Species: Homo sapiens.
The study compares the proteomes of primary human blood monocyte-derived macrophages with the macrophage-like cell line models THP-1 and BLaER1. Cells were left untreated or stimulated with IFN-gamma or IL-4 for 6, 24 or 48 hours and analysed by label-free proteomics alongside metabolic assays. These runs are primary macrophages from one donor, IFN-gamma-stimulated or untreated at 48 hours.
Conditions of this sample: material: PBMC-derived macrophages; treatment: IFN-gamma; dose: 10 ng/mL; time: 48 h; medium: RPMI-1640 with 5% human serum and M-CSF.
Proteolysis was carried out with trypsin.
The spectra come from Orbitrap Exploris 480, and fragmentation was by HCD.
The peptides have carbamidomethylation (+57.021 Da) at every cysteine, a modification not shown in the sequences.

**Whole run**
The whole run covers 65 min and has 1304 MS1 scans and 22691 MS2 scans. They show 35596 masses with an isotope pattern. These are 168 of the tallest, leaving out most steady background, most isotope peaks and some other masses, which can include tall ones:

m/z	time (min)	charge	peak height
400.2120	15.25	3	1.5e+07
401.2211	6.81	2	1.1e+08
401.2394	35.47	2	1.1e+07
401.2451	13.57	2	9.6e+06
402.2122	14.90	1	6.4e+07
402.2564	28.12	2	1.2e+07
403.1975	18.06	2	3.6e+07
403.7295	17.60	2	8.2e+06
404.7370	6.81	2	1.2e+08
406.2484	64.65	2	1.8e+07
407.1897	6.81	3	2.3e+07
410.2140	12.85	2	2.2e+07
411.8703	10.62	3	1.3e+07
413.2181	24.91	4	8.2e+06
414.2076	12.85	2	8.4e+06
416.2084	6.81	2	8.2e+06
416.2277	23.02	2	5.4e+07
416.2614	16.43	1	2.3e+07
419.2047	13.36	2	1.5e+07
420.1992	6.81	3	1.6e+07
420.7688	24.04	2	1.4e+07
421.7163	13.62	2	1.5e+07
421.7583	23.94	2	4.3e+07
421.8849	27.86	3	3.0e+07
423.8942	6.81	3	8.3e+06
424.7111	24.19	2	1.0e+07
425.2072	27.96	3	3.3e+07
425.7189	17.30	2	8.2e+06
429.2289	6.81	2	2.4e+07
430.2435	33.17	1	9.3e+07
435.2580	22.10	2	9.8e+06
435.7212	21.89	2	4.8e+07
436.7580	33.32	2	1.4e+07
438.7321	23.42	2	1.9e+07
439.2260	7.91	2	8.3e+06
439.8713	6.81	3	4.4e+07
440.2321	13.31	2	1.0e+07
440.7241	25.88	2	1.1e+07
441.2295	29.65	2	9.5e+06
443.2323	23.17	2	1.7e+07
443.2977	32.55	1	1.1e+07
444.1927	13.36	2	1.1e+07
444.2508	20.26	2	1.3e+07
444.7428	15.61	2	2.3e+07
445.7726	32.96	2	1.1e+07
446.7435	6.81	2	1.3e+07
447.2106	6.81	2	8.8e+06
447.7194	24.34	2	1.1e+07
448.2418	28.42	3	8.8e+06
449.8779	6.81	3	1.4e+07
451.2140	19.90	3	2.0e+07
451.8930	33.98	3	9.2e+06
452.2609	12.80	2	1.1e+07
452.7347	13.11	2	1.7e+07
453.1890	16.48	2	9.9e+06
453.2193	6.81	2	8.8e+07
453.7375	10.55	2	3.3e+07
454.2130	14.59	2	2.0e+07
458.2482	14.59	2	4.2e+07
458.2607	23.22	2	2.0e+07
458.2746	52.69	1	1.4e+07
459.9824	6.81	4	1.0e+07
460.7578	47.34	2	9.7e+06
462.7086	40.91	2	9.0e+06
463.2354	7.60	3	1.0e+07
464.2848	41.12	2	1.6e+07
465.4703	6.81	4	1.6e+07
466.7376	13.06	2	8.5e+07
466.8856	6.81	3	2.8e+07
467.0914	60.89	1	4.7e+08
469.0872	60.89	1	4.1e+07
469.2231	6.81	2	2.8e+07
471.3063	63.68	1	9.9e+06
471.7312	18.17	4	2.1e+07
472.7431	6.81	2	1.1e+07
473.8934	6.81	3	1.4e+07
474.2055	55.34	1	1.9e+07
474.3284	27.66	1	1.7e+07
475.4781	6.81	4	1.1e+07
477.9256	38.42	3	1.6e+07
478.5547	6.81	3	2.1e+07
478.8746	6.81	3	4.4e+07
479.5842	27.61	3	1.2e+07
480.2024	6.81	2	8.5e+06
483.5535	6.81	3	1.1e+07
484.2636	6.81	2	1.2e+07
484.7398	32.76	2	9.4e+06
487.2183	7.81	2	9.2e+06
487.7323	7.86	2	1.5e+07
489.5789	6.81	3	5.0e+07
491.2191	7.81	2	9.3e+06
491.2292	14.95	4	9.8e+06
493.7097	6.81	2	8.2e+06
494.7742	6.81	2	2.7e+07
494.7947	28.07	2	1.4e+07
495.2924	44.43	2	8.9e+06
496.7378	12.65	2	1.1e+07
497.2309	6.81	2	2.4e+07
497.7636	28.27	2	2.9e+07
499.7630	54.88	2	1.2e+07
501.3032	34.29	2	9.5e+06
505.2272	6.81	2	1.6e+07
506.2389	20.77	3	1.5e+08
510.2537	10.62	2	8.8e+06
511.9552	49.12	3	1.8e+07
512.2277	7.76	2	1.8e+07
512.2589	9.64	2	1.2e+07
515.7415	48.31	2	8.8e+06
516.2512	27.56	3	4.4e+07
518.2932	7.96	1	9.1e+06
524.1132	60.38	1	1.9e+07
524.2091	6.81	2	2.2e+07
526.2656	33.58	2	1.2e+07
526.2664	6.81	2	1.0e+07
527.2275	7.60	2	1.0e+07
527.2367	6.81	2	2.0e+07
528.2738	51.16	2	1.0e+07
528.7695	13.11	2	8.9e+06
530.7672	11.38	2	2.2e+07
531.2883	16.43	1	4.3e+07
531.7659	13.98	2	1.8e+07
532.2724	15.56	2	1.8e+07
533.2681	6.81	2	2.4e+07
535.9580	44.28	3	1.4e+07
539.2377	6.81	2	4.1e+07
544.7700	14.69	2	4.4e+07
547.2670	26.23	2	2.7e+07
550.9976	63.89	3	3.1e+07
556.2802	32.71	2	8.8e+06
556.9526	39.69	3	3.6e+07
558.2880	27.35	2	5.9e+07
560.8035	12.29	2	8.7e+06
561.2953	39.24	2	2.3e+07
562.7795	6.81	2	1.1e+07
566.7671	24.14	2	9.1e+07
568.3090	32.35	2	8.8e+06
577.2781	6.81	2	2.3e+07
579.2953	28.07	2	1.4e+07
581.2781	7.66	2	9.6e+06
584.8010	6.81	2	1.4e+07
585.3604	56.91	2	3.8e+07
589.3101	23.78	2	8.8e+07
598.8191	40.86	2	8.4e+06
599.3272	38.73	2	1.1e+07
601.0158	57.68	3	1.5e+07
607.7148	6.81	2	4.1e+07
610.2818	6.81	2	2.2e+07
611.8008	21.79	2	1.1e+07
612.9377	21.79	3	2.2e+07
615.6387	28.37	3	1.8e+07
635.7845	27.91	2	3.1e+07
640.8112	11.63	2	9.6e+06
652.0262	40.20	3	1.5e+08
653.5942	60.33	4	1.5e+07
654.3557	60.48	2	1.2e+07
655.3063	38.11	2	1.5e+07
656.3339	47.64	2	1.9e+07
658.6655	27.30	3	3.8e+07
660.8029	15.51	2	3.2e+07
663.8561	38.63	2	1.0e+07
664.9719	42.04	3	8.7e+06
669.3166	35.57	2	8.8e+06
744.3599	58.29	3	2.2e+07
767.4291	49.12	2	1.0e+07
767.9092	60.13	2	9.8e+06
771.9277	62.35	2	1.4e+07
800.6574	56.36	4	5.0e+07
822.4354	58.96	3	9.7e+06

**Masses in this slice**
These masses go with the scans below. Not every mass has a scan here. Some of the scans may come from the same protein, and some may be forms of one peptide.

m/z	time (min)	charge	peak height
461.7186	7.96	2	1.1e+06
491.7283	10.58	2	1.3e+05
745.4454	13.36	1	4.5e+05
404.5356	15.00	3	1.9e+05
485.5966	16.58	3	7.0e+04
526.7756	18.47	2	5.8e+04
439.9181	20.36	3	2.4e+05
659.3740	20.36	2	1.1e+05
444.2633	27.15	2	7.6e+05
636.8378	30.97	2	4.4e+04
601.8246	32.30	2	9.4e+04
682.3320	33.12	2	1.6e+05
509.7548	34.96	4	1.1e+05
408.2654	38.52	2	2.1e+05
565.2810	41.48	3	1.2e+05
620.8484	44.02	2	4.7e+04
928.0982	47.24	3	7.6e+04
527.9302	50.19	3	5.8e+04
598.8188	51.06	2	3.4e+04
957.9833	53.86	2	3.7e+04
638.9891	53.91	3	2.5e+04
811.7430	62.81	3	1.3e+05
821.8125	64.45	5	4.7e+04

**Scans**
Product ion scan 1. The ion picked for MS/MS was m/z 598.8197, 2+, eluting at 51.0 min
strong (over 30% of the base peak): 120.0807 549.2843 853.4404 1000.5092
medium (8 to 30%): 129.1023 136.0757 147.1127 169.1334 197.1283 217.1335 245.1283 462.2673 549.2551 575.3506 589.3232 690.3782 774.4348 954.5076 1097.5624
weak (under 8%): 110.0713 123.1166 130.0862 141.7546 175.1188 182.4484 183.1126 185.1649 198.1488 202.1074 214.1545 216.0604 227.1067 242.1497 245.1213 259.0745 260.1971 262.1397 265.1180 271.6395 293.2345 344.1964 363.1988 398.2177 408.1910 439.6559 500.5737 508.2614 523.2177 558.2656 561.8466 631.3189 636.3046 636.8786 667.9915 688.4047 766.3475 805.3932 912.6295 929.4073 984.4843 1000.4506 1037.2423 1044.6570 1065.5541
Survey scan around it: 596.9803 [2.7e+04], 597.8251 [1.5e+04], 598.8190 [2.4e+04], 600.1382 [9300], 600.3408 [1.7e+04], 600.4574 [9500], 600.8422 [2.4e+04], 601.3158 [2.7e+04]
Potential peptides:
1. VPFYDLVSTR (prob. 99%)
Protein: Cytohesin-4 (CYTH4, Q9UIA0)
Ions assigned:
175.1188: y(1)
363.1988: y(3)
462.2673: y(4)
575.3506: y(5)
690.3782: y(6)
853.4404: y(7)
1000.5092: y(8)
1097.5624: y(9)
549.2843: y(9)²⁺
197.1283: b(2)
344.1964: b(3)
169.1334: a(2)
217.1335: internal PF-CO
245.1283: internal PF
408.1910: internal PFY
523.2177: internal PFYD
636.3046: internal PFYDL
120.0807: immonium F
136.0757: immonium Y

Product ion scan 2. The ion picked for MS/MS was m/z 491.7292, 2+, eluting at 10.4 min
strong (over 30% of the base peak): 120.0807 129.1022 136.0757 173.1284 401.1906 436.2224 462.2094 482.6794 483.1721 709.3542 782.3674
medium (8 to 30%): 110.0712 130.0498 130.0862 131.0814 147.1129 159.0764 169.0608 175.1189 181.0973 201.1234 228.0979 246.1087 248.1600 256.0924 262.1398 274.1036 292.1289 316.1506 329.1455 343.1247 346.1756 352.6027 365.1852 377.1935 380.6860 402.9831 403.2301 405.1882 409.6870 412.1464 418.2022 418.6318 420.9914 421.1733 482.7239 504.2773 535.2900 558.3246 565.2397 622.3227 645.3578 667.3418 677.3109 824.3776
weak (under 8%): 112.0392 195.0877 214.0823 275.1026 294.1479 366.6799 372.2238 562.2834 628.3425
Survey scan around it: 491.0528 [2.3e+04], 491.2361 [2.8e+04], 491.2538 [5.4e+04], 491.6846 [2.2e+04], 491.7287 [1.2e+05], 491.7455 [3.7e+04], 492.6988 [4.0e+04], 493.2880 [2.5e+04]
Potential peptides:
1. [Acetyl]-SGSSSVAAM[Oxidation]K (prob. 99%)
Protein: Guanine nucleotide-binding protein G(I)/G(S)/G(O) subunit gamma-5 (GNG5, P63218)
Ions assigned:
147.1129: y(1)
294.1479: y(2)
365.1852: y(3)
436.2224: y(4)
535.2900: y(5)
622.3227: y(6)
709.3542: y(7)
130.0498: b(1)
274.1036: b(3)
129.1022: y(1)-H2O
130.0862: y(1)-NH3
372.2238: y(4)-CH4SO
558.3246: y(6)-CH4SO
645.3578: y(7)-CH4SO
346.1756: y(7)-H2O²⁺
418.2022: y(9)-H2O²⁺
169.0608: b(2)-H2O
256.0924: b(3)-H2O
343.1247: b(4)-H2O
159.0764: a(2)
246.1087: a(3)
482.7239: p-H2O²⁺
Apparently also in the isolation window: TVDYTGQAK (2+), giving b(2) 201.1234, b(3) 316.1506, y(4) 403.2301, y(5) 504.2773, y(6) 667.3418, y(7) 782.3674

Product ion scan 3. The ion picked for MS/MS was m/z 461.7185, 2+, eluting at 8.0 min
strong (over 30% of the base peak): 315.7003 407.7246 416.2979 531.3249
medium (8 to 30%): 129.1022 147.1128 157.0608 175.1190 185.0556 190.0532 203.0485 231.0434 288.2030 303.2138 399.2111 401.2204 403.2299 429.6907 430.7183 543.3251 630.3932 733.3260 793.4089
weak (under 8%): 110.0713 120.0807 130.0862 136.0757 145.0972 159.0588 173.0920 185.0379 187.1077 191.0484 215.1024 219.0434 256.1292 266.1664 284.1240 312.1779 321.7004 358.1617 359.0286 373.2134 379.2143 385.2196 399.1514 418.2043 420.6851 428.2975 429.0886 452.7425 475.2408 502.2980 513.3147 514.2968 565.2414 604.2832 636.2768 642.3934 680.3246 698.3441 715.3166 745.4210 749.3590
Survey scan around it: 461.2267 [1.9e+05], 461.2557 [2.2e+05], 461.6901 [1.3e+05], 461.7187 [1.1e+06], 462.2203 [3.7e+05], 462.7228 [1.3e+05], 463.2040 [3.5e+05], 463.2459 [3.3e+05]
Potential peptides:
1. [Acetyl]-M[Oxidation]SDDIRK (prob. 99%)
Protein: Focadhesin (FOCAD, Q5VW36)
Ions assigned:
147.1128: y(1)
303.2138: y(2)
416.2979: y(3)
531.3249: y(4)
266.1664: y(4)²⁺
190.0532: b(1)
129.1022: y(1)-H2O
130.0862: y(1)-NH3
513.3147: y(4)-H2O
514.2968: y(4)-NH3
385.2196: internal DIR

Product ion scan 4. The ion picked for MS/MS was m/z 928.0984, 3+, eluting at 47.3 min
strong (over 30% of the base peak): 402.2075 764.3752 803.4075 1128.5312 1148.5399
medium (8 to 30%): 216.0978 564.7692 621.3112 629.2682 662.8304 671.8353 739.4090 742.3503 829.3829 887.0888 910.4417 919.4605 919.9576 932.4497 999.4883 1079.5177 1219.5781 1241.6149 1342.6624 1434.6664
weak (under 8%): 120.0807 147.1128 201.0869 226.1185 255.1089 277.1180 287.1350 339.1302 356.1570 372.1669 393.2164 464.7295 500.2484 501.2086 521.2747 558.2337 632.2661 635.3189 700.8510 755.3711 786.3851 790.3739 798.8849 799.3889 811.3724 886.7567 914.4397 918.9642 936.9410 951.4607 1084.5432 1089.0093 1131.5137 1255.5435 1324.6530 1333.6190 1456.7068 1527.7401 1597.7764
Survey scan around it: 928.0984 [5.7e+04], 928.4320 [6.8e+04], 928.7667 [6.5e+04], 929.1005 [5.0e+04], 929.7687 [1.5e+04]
Potential peptides: unassigned

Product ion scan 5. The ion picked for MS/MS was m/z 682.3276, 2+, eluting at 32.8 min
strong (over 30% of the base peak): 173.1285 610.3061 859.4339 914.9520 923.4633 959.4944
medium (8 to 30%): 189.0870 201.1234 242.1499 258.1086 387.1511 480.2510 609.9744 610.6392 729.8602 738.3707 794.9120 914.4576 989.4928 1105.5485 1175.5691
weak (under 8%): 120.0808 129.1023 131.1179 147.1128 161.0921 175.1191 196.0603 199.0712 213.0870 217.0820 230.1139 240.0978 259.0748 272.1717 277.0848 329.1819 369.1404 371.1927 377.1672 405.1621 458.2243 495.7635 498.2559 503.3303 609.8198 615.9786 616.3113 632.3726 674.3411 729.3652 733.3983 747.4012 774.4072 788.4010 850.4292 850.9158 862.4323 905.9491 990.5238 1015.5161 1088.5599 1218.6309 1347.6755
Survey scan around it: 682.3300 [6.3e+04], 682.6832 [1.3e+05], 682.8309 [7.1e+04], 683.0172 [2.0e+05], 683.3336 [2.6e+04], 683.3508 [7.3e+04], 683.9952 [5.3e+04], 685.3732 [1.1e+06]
Potential peptides:
1. TSSEPEFNSLPR (prob. 99%)
Protein: PML-RARA-regulated adapter molecule 1 (PRAM1, Q96QH2)
Ions assigned:
175.1191: y(1)
272.1717: y(2)
733.3983: y(6)
959.4944: y(8)
480.2510: y(8)²⁺
1175.5691: y(10)
189.0870: b(2)
405.1621: b(4)
258.1086: b(3)-H2O
387.1511: b(4)-H2O
161.0921: a(2)
377.1672: a(4)
120.0808: immonium F
Apparently also in the isolation window: SIQEIQELDKDDESLRK (3+), giving y(1) 147.1128, b(2) 201.1234, b(3) 329.1819, b(4) 458.2243, y(4) 503.3303, y(5) 632.3726, y(6) 747.4012, y(7) 862.4323, y(8) 990.5238, y(9) 1105.5485, y(10) 1218.6309, y(11) 1347.6755

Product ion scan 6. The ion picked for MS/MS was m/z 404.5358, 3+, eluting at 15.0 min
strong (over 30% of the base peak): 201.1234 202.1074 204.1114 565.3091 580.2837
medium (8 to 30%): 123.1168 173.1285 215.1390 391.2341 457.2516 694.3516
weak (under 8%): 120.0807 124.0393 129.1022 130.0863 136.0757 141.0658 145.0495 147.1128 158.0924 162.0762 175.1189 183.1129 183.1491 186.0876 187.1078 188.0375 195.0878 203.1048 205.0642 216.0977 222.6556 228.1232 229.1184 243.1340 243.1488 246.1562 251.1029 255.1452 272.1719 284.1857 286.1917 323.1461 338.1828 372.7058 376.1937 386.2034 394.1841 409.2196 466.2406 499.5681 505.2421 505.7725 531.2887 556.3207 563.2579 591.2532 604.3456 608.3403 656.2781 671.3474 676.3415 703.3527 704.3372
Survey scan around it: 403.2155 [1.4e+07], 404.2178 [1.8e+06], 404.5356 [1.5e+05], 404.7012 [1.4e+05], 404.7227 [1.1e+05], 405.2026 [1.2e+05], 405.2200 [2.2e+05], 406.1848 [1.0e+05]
Potential peptides:
1. GHQAFDVGQPR (prob. 90%)
Protein: Cation-independent mannose-6-phosphate receptor (IGF2R, P11717)
Ions assigned:
175.1189: y(1)
272.1719: y(2)
457.2516: y(4)
556.3207: y(5)
671.3474: y(6)
195.0878: b(2)
323.1461: b(3)
162.0762: b(3)²⁺
394.1841: b(4)
656.2781: b(6)
158.0924: y(1)-NH3
255.1452: y(2)-NH3
120.0807: immonium F

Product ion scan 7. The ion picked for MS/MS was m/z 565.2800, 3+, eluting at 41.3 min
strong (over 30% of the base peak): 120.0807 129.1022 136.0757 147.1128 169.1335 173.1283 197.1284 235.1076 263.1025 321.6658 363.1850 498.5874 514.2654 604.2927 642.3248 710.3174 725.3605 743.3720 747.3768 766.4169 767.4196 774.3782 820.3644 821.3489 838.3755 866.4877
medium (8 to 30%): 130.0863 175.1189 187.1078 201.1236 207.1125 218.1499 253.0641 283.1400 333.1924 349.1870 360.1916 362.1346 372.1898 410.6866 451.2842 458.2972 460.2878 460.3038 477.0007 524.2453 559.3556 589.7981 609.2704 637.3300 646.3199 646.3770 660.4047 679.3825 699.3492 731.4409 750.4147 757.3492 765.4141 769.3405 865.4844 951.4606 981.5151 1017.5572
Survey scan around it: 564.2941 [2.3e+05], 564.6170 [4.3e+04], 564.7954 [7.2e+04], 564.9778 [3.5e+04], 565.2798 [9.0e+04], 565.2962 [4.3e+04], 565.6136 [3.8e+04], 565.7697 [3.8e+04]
Potential peptides:
1. PVYPGQTLQTEM[Oxidation]WK (prob. 90%)
2. PVYPGQTLQTEMW[Oxidation]K (prob. 10%)
Too few site-determining ions to place the modification firmly.
Protein: Peroxisomal multifunctional enzyme type 2 (HSD17B4, P51659)
Ions assigned (first sequence):
147.1128: y(1)
333.1924: y(2)
609.2704: y(4)
710.3174: y(5)
838.3755: y(6)
951.4606: y(7)
197.1284: b(2)
360.1916: b(3)
514.2654: b(5)
642.3248: b(6)
743.3720: b(7)
129.1022: y(1)-H2O
130.0863: y(1)-NH3
646.3199: y(5)-CH4SO
774.3782: y(6)-CH4SO
820.3644: y(6)-H2O
821.3489: y(6)-NH3
410.6866: y(6)-H2O²⁺
725.3605: b(7)-H2O
169.1335: a(2)
283.1400: internal PGQ
136.0757: immonium Y

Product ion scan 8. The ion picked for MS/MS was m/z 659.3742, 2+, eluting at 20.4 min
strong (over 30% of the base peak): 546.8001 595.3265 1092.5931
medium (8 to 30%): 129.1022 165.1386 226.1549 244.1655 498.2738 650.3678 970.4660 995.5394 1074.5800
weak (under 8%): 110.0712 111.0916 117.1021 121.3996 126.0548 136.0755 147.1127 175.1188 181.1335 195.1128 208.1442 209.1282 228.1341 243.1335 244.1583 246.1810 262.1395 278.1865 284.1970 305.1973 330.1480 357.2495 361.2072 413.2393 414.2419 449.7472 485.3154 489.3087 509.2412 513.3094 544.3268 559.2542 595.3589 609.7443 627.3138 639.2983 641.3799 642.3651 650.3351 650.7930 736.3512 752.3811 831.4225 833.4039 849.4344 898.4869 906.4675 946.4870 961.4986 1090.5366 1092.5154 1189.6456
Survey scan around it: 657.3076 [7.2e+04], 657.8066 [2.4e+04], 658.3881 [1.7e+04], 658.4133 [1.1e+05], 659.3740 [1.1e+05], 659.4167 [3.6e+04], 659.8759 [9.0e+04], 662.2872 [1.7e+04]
Potential peptides:
1. KPPPPEVTDLPK (prob. 99%)
Protein: PML-RARA-regulated adapter molecule 1 (PRAM1, Q96QH2)
Ions assigned:
147.1127: y(1)
244.1655: y(2)
357.2495: y(3)
898.4869: y(8)
449.7472: y(8)²⁺
995.5394: y(9)
498.2738: y(9)²⁺
1092.5931: y(10)
546.8001: y(10)²⁺
1189.6456: y(11)
595.3265: y(11)²⁺
226.1549: b(2)
961.4986: b(9)
1074.5800: b(10)
129.1022: y(1)-H2O
208.1442: b(2)-H2O
209.1282: b(2)-NH3
305.1973: b(3)-H2O
650.3678: p-H2O²⁺
195.1128: internal PP
639.2983: internal PPEVTD

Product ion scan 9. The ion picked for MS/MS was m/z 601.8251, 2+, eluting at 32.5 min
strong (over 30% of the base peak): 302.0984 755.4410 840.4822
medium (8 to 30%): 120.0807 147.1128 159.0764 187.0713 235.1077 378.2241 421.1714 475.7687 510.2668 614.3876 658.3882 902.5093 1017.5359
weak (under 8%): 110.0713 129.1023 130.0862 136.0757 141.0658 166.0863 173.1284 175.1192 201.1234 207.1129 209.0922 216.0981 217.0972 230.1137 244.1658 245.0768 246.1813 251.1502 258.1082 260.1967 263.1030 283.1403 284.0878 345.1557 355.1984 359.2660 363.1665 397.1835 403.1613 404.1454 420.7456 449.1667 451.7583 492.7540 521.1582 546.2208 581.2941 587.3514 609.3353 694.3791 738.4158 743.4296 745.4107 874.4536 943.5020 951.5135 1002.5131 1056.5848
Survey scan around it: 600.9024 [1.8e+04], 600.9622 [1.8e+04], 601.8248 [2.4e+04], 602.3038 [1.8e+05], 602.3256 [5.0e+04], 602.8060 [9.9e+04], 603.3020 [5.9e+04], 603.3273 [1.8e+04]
Potential peptides:
1. FSQPEPSAVLK (prob. 99%)
Protein: PML-RARA-regulated adapter molecule 1 (PRAM1, Q96QH2)
Ions assigned:
147.1128: y(1)
260.1967: y(2)
359.2660: y(3)
614.3876: y(6)
743.4296: y(7)
840.4822: y(8)
420.7456: y(8)²⁺
235.1077: b(2)
363.1665: b(3)
129.1023: y(1)-H2O
130.0862: y(1)-NH3
951.5135: y(9)-NH3
475.7687: y(9)-H2O²⁺
217.0972: b(2)-H2O
345.1557: b(3)-H2O
207.1129: a(2)
355.1984: internal PSAV
581.2941: internal PEPSAV
120.0807: immonium F
Apparently also in the isolation window: GEDFPANNIVK (2+), giving b(2) 187.0713, y(2) 246.1813, b(3) 302.0984, b(4) 449.1667, b(5) 546.2208, y(5) 587.3514, y(6) 658.3882, y(7) 755.4410, y(8) 902.5093, y(9) 1017.5359

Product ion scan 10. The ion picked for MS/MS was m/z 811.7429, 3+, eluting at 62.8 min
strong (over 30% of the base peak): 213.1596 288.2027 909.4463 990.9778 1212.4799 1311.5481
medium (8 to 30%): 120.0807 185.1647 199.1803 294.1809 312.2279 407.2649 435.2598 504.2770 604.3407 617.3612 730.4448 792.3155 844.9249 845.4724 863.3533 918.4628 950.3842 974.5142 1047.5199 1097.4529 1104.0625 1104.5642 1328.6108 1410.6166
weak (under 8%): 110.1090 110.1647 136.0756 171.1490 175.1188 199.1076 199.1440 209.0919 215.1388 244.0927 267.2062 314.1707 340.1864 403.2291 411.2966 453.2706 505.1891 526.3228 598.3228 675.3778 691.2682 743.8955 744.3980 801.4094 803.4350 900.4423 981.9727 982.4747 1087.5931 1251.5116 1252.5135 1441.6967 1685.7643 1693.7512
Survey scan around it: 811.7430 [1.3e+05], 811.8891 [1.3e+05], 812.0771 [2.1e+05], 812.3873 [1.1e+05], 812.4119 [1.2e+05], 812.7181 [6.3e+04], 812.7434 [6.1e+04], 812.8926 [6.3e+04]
Potential peptides:
1. EPLIYESDRDGAIEDIITDLR (prob. 99%)
Protein: a variant or close relative of Formin-like protein 1 (FMNL1, O95466)
Ions assigned:
175.1188: y(1)
288.2027: y(2)
403.2291: y(3)
504.2770: y(4)
617.3612: y(5)
730.4448: y(6)
845.4724: y(7)
974.5142: y(8)
1087.5931: y(9)
743.8955: y(13)²⁺
801.4094: y(14)²⁺
844.9249: y(15)²⁺
909.4463: y(16)²⁺
990.9778: y(17)²⁺
1047.5199: y(18)²⁺
1104.0625: y(19)²⁺
340.1864: b(3)
453.2706: b(4)
900.4423: y(16)-H2O²⁺
981.9727: y(17)-H2O²⁺
209.0919: b(2)-H2O
435.2598: b(4)-H2O
598.3228: b(5)-H2O
1328.6108: b(12)-H2O
1441.6967: b(13)-H2O
1685.7643: b(15)-H2O
199.1076: a(2)
215.1388: internal IT
244.0927: internal DGA
314.1707: internal AIE
136.0756: immonium Y
744.3980: y(13)²⁺ isotope
982.4747: y(17)-H2O²⁺ isotope
1104.5642: y(19)²⁺ isotope

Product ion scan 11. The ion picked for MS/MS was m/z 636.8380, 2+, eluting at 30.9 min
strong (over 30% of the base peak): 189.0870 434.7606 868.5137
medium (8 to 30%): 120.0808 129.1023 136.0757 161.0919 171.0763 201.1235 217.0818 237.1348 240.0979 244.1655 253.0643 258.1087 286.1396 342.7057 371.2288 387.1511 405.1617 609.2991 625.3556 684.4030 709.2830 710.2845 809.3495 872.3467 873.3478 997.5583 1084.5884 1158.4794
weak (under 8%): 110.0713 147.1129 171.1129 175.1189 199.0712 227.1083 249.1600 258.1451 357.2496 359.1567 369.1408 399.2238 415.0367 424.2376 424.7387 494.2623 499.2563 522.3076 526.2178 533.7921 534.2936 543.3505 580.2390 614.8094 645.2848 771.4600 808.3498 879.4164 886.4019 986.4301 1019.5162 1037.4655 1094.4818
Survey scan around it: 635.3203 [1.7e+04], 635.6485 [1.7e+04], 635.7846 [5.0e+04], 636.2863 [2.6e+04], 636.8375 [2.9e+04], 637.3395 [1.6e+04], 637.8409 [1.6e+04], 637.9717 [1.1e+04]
Potential peptides:
1. TSSEPEVSVLPK (prob. 99%)
Protein: PML-RARA-regulated adapter molecule 1 (PRAM1, Q96QH2)
Ions assigned:
147.1129: y(1)
244.1655: y(2)
357.2496: y(3)
543.3505: y(5)
771.4600: y(7)
868.5137: y(8)
434.7606: y(8)²⁺
997.5583: y(9)
1084.5884: y(10)
189.0870: b(2)
405.1617: b(4)
129.1023: y(1)-H2O
533.7921: y(10)-H2O²⁺
171.0763: b(2)-H2O
258.1087: b(3)-H2O
387.1511: b(4)-H2O
161.0919: a(2)
199.0712: internal SE-H2O
217.0818: internal SE
625.3556: internal PEVSVL
Apparently also in the isolation window: LGDLYEEEM[Oxidation]R (2+), giving b(2) 171.1129, y(1) 175.1189, b(3) 286.1396, b(4) 399.2238, y(4) 580.2390, y(5) 709.2830, y(6) 872.3467

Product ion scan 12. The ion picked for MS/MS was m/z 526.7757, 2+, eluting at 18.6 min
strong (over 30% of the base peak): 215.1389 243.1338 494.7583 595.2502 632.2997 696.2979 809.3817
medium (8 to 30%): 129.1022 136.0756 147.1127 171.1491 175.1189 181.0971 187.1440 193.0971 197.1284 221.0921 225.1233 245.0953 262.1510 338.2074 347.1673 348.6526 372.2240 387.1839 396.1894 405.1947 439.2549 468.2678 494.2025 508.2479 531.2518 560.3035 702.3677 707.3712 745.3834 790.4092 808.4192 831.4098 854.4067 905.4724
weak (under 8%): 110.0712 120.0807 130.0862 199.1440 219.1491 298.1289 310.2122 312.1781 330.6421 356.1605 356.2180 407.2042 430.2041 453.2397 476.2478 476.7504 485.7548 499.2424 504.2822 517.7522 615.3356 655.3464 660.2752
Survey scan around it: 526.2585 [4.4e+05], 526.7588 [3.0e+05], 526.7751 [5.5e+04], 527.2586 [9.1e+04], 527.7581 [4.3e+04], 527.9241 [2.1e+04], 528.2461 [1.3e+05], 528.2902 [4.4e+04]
Potential peptides:
1. VVEQGM[Oxidation]FVK (prob. 90%)
Protein: Ubiquitin carboxyl-terminal hydrolase 15 (USP15, Q9Y4E8)
Ions assigned:
147.1127: y(1)
854.4067: y(7)
199.1440: b(2)
129.1022: y(1)-H2O
130.0862: y(1)-NH3
790.4092: y(7)-CH4SO
171.1491: a(2)
120.0807: immonium F
Apparently also in the isolation window: ELLTTM[Oxidation]GDR (2+), giving y(1) 175.1189, b(2) 243.1338, y(3) 347.1673, b(3) 356.2180, y(4) 494.2025, y(5) 595.2502, y(6) 696.2979, y(7) 809.3817

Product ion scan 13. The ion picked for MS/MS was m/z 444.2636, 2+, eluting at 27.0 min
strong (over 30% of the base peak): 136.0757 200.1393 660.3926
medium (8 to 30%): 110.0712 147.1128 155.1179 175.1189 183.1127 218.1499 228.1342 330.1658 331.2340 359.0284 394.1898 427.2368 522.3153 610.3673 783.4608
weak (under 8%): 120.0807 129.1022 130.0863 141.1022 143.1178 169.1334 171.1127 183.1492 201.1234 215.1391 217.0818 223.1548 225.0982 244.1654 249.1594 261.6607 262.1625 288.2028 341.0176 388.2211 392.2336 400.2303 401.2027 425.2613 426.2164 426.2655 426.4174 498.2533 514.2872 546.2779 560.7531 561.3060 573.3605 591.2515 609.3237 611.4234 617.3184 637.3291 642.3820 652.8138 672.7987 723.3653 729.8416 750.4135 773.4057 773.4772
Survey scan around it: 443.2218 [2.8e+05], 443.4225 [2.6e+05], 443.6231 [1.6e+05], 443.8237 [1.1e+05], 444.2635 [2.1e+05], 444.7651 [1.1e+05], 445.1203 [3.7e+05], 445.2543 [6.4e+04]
Potential peptides:
1. NISEIIAK (prob. 99%)
Protein: V-type proton ATPase subunit C 1 (ATP6V1C1, P21283)
Ions assigned:
147.1128: y(1)
218.1499: y(2)
331.2340: y(3)
573.3605: y(5)
660.3926: y(6)
773.4772: y(7)
228.1342: b(2)
129.1022: y(1)-H2O
130.0863: y(1)-NH3
201.1234: y(2)-NH3
642.3820: y(6)-H2O
200.1393: a(2)
217.0818: internal SE
330.1658: internal ISE

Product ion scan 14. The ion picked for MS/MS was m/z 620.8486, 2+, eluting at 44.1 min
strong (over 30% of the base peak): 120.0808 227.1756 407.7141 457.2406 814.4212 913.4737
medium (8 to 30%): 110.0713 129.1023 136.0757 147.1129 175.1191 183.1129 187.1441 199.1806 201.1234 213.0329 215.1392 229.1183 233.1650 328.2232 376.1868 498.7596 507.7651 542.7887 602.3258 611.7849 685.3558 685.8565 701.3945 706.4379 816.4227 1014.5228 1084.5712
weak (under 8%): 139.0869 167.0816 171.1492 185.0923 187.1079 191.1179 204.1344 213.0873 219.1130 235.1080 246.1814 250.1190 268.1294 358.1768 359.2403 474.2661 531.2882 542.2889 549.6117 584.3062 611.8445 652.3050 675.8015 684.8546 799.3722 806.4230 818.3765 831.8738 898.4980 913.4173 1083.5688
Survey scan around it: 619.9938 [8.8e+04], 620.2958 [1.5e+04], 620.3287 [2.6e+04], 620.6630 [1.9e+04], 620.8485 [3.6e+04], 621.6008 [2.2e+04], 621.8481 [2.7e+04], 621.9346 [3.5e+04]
Potential peptides:
1. LLTPDVQDIAR (prob. 99%)
Protein: Cytohesin-4 (CYTH4, Q9UIA0)
Ions assigned:
175.1191: y(1)
359.2403: y(3)
474.2661: y(4)
602.3258: y(5)
701.3945: y(6)
816.4227: y(7)
913.4737: y(8)
457.2406: y(8)²⁺
1014.5228: y(9)
507.7651: y(9)²⁺
227.1756: b(2)
328.2232: b(3)
498.7596: y(9)-H2O²⁺
199.1806: a(2)
611.8445: p-H2O²⁺

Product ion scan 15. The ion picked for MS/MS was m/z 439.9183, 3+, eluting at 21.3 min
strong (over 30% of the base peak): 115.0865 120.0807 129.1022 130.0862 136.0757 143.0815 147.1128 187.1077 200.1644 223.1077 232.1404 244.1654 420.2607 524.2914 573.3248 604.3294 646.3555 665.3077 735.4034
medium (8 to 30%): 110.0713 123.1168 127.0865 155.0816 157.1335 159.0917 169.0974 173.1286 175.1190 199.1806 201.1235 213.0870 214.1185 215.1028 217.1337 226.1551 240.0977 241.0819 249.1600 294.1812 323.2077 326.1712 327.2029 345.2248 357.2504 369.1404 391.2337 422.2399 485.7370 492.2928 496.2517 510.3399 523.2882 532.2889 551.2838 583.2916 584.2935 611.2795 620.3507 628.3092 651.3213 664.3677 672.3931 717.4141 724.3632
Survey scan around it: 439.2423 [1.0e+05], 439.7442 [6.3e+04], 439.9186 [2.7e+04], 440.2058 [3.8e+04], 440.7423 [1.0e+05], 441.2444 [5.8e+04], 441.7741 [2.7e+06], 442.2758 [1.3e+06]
The same neutral mass as scan 8, at another charge. The peaks in common include that scan's b(2), y(1), y(2) and y(3).
Potential peptides:
1. KPPPPEVTDLPK (prob. 99%)
Protein: PML-RARA-regulated adapter molecule 1 (PRAM1, Q96QH2)
Ions assigned:
147.1128: y(1)
244.1654: y(2)
357.2504: y(3)
573.3248: y(5)
672.3931: y(6)
226.1551: b(2)
323.2077: b(3)
420.2607: b(4)
646.3555: b(6)
129.1022: y(1)-H2O
130.0862: y(1)-NH3
326.1712: internal PEV
Apparently also in the isolation window: AAALEQFK (2+), giving b(2) 143.0815, b(3) 214.1185, y(2) 294.1812, b(4) 327.2029, y(3) 422.2399, y(4) 551.2838, y(5) 664.3677, y(6) 735.4034

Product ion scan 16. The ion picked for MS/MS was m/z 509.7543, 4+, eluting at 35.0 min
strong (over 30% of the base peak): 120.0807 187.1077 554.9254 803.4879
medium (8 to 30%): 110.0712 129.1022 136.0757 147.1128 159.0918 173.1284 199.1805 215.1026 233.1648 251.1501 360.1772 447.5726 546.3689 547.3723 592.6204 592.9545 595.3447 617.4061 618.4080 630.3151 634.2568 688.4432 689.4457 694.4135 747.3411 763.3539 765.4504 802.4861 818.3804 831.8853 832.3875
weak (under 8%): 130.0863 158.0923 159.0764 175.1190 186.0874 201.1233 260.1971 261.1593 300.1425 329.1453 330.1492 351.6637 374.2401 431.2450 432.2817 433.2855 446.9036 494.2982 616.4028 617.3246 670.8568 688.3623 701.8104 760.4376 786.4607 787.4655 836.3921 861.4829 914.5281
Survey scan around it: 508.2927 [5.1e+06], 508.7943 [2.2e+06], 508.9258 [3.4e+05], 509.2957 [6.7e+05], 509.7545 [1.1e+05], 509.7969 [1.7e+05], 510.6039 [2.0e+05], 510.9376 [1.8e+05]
Potential peptides:
1. FLIHEQQEHWAQDLNK (prob. 99%)
Protein: 1-phosphatidylinositol 4,5-bisphosphate phosphodiesterase gamma-2 (PLCG2, P16885)
Ions assigned:
147.1128: y(1)
617.3246: y(5)
688.3623: y(6)
763.3539: y(12)²⁺
630.3151: y(15)³⁺
261.1593: b(2)
374.2401: b(3)
831.8853: b(13)²⁺
554.9254: b(13)³⁺
592.6204: b(14)³⁺
129.1022: y(1)-H2O
130.0863: y(1)-NH3
233.1648: a(2)
110.0712: immonium H
120.0807: immonium F
159.0918: immonium W
592.9545: b(14)³⁺ isotope
832.3875: b(13)²⁺ isotope
Apparently also in the isolation window: EEQHQLAVTAYLK (3+), giving y(2) 260.1971, y(4) 494.2982, y(5) 595.3447, y(6) 694.4135, y(7) 765.4504, b(7) 836.3921

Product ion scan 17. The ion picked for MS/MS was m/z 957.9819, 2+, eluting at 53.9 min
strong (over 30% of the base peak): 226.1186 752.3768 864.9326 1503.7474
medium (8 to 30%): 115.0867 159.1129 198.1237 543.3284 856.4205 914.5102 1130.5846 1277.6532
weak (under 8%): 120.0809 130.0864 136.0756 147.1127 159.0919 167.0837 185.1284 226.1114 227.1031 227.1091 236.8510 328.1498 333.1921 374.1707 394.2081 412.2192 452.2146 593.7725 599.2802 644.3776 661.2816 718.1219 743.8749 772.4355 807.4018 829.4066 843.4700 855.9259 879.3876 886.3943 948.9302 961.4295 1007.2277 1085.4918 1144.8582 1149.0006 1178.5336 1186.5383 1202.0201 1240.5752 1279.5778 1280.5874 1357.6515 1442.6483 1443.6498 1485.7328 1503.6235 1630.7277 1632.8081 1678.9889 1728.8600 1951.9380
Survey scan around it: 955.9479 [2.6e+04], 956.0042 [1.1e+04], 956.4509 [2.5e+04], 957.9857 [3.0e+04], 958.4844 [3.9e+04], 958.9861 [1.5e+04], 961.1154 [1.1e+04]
Potential peptides:
1. SVPQPEFSEAAQTPLWK (prob. 99%)
Protein: PML-RARA-regulated adapter molecule 1 (PRAM1, Q96QH2)
Ions assigned:
147.1127: y(1)
333.1921: y(2)
543.3284: y(4)
644.3776: y(5)
772.4355: y(6)
843.4700: y(7)
914.5102: y(8)
1130.5846: y(10)
1277.6532: y(11)
1503.7474: y(13)
752.3768: y(13)²⁺
1728.8600: y(15)
864.9326: y(15)²⁺
412.2192: b(4)
130.0864: y(1)-NH3
1485.7328: y(13)-H2O
807.4018: y(14)-H2O²⁺
855.9259: y(15)-H2O²⁺
856.4205: y(15)-NH3²⁺
394.2081: b(4)-H2O
159.1129: a(2)
198.1237: internal PQ-CO
226.1186: internal PQ
227.1031: internal PE
374.1707: internal PEF
452.2146: internal PQPE
599.2802: internal PQPEF
661.2816: internal PEFSEA
120.0809: immonium F
159.0919: immonium W

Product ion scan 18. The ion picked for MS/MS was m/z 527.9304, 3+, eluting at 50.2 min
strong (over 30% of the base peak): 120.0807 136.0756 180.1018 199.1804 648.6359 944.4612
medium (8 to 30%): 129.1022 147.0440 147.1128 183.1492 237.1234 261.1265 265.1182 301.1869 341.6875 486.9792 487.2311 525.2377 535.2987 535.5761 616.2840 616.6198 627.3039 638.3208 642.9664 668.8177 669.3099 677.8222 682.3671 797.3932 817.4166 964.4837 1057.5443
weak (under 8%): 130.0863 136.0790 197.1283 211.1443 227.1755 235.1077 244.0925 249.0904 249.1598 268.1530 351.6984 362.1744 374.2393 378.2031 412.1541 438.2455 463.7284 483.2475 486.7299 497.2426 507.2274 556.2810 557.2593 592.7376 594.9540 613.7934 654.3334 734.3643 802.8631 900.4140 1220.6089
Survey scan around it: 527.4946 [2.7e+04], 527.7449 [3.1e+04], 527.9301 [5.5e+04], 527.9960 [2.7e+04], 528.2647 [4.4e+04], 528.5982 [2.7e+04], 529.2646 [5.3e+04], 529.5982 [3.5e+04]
Potential peptides:
1. IM[Oxidation]TYLFDFPHGPK (prob. 99%)
Protein: Cytosolic purine 5'-nucleotidase (NT5C2, P49902)
Ions assigned:
147.1128: y(1)
301.1869: y(3)
438.2455: y(4)
535.2987: y(5)
268.1530: y(5)²⁺
682.3671: y(6)
341.6875: y(6)²⁺
797.3932: y(7)
944.4612: y(8)
1057.5443: y(9)
1220.6089: y(10)
261.1265: b(2)
362.1744: b(3)
525.2377: b(4)
638.3208: b(5)
900.4140: b(7)
129.1022: y(1)-H2O
130.0863: y(1)-NH3
463.7284: y(8)-H2O²⁺
197.1283: b(2)-CH4SO
507.2274: b(4)-H2O
497.2426: a(4)
237.1234: internal TY-CO
249.0904: internal M[Oxidation]T
265.1182: internal TY
378.2031: internal TYL
412.1541: internal M[Oxidation]TY
120.0807: immonium F
136.0756: immonium Y

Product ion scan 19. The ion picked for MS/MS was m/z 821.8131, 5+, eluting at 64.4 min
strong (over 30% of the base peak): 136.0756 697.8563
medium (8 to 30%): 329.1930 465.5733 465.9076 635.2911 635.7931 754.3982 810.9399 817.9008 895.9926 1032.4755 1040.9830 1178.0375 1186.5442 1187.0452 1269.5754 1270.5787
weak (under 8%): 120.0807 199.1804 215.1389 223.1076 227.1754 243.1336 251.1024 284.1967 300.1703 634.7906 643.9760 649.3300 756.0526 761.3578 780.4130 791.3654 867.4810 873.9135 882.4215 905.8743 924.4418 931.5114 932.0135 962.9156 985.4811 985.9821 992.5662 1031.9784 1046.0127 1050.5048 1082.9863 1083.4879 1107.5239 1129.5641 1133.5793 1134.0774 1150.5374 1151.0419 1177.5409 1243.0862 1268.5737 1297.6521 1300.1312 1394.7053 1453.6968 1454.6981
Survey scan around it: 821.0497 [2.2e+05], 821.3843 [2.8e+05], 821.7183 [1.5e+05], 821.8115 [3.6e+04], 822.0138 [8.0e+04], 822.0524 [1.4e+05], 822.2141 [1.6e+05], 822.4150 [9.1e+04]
Potential peptides:
1. QHEDFVWLHDTLIETTDYAGLIIPPAPTKPDFDGPR (prob. 90%)
Protein: Sorting nexin-5 (SNX5, Q9Y5X3)
Ions assigned:
329.1930: y(3)
1129.5641: y(10)
1297.6521: y(12)
649.3300: y(12)²⁺
1394.7053: y(13)
697.8563: y(13)²⁺
465.5733: y(13)³⁺
754.3982: y(14)²⁺
810.9399: y(15)²⁺
867.4810: y(16)²⁺
895.9926: y(17)²⁺
931.5114: y(18)²⁺
761.3578: b(12)²⁺
817.9008: b(13)²⁺
882.4215: b(14)²⁺
1040.9830: b(17)²⁺
1186.5442: b(20)²⁺
791.3654: b(20)³⁺
1243.0862: b(21)²⁺
873.9135: b(14)-NH3²⁺
1031.9784: b(17)-H2O²⁺
1032.4755: b(17)-NH3²⁺
1177.5409: b(20)-H2O²⁺
1178.0375: b(20)-NH3²⁺
199.1804: internal LI-CO
215.1389: internal TL
227.1754: internal LI
243.1336: internal IE
284.1967: internal GLI
300.1703: internal WL
120.0807: immonium F
136.0756: immonium Y
465.9076: y(13)³⁺ isotope
932.0135: y(18)²⁺ isotope
1187.0452: b(20)²⁺ isotope

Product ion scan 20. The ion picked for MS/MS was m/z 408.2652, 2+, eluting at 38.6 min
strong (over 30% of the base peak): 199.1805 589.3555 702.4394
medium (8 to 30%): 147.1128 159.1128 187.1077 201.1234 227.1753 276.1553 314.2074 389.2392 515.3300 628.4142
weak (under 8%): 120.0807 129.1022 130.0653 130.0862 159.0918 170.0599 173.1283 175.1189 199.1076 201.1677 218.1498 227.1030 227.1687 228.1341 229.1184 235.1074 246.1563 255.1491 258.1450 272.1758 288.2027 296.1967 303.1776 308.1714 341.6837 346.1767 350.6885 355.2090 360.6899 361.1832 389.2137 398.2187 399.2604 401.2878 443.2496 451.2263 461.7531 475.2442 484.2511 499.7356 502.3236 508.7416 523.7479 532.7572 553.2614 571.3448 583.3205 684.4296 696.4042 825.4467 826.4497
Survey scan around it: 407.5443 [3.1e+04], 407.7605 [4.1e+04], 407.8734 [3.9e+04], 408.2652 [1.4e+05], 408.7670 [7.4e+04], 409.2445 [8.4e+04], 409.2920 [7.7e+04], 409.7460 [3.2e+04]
Potential peptides:
1. LLSLLEK (prob. 98%)
Protein: Sepiapterin reductase (SPR, P35270) (or a close relative)
Ions assigned:
147.1128: y(1)
276.1553: y(2)
389.2392: y(3)
502.3236: y(4)
589.3555: y(5)
702.4394: y(6)
227.1753: b(2)
314.2074: b(3)
129.1022: y(1)-H2O
130.0862: y(1)-NH3
258.1450: y(2)-H2O
571.3448: y(5)-H2O
684.4296: y(6)-H2O
296.1967: b(3)-H2O
199.1805: a(2)
399.2604: p-H2O²⁺
173.1283: internal LS-CO
201.1234: internal LS
443.2496: internal SLLE

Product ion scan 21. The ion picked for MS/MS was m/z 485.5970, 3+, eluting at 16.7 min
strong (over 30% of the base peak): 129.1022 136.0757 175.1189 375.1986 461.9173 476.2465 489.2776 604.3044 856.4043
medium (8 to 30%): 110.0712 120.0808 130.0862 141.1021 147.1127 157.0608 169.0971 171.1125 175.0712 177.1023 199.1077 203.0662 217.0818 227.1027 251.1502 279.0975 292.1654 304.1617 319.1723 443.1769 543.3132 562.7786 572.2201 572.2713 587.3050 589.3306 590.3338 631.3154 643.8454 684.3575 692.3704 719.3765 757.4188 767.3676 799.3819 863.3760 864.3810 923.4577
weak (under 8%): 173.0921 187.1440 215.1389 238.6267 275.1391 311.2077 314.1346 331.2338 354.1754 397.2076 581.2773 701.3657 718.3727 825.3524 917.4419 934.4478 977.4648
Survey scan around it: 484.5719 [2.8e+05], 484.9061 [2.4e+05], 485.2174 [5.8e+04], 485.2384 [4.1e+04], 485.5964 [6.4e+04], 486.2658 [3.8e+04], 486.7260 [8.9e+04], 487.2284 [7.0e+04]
Potential peptides:
1. APLHLHENPDLAK (prob. 90%)
Protein: Nck-associated protein 1-like (NCKAP1L, P55160)
Ions assigned:
147.1127: y(1)
331.2338: y(3)
543.3132: y(5)
923.4577: y(8)
587.3050: y(10)²⁺
643.8454: y(11)²⁺
692.3704: y(12)²⁺
461.9173: y(12)³⁺
169.0971: b(2)
562.7786: b(10)²⁺
129.1022: y(1)-H2O
130.0862: y(1)-NH3
141.1021: a(2)
110.0712: immonium H
Apparently also in the isolation window: YKPESEELTAER (3+), giving y(1) 175.1189, b(2) 292.1654, y(2) 304.1617, y(3) 375.1986, y(4) 476.2465, y(5) 589.3306, y(6) 718.3727, b(7) 863.3760, y(8) 934.4478

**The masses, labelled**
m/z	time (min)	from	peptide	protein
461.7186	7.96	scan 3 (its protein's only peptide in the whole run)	[Acetyl]-M[Oxidation]SDDIRK	FOCAD (rests on one peptide)
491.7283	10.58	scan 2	[Acetyl]-SGSSSVAAM[Oxidation]K	GNG5
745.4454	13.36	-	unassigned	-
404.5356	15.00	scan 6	GHQAFDVGQPR	IGF2R
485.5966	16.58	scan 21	APLHLHENPDLAK	NCKAP1L
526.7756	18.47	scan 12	VVEQGM[Oxidation]FVK	USP15
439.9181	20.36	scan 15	KPPPPEVTDLPK	PRAM1
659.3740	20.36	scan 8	KPPPPEVTDLPK	PRAM1
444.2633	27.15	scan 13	NISEIIAK	ATP6V1C1
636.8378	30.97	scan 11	TSSEPEVSVLPK	PRAM1
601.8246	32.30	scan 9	FSQPEPSAVLK	PRAM1
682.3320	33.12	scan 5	TSSEPEFNSLPR	PRAM1
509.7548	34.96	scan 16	FLIHEQQEHWAQDLNK	PLCG2
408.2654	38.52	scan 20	LLSLLEK	SPR (or a close relative)
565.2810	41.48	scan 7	PVYPGQTLQTEM[Oxidation]WK (site uncertain)	HSD17B4
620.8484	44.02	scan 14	LLTPDVQDIAR	CYTH4
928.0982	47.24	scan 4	unassigned	-
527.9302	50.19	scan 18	IM[Oxidation]TYLFDFPHGPK	NT5C2
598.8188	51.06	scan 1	VPFYDLVSTR	CYTH4
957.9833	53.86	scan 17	SVPQPEFSEAAQTPLWK	PRAM1
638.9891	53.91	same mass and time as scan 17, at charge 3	SVPQPEFSEAAQTPLWK	PRAM1
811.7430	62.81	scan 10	EPLIYESDRDGAIEDIITDLR	a variant or close relative of FMNL1
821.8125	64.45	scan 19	QHEDFVWLHDTLIETTDYAGLIIPPAPTKPDFDGPR	SNX5

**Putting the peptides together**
- Scans 1 and 14: 2 peptides of Cytohesin-4 (CYTH4, Q9UIA0). These scans cover residues 88-98 and 377-386 of its 394 residues.
- Scans 5, 8, 9, 11, 15 and 17: 5 peptides of PML-RARA-regulated adapter molecule 1 (PRAM1, Q96QH2). These scans cover residues 70-81, 240-256, 296-307, 332-343 and 357-367 of its 670 residues.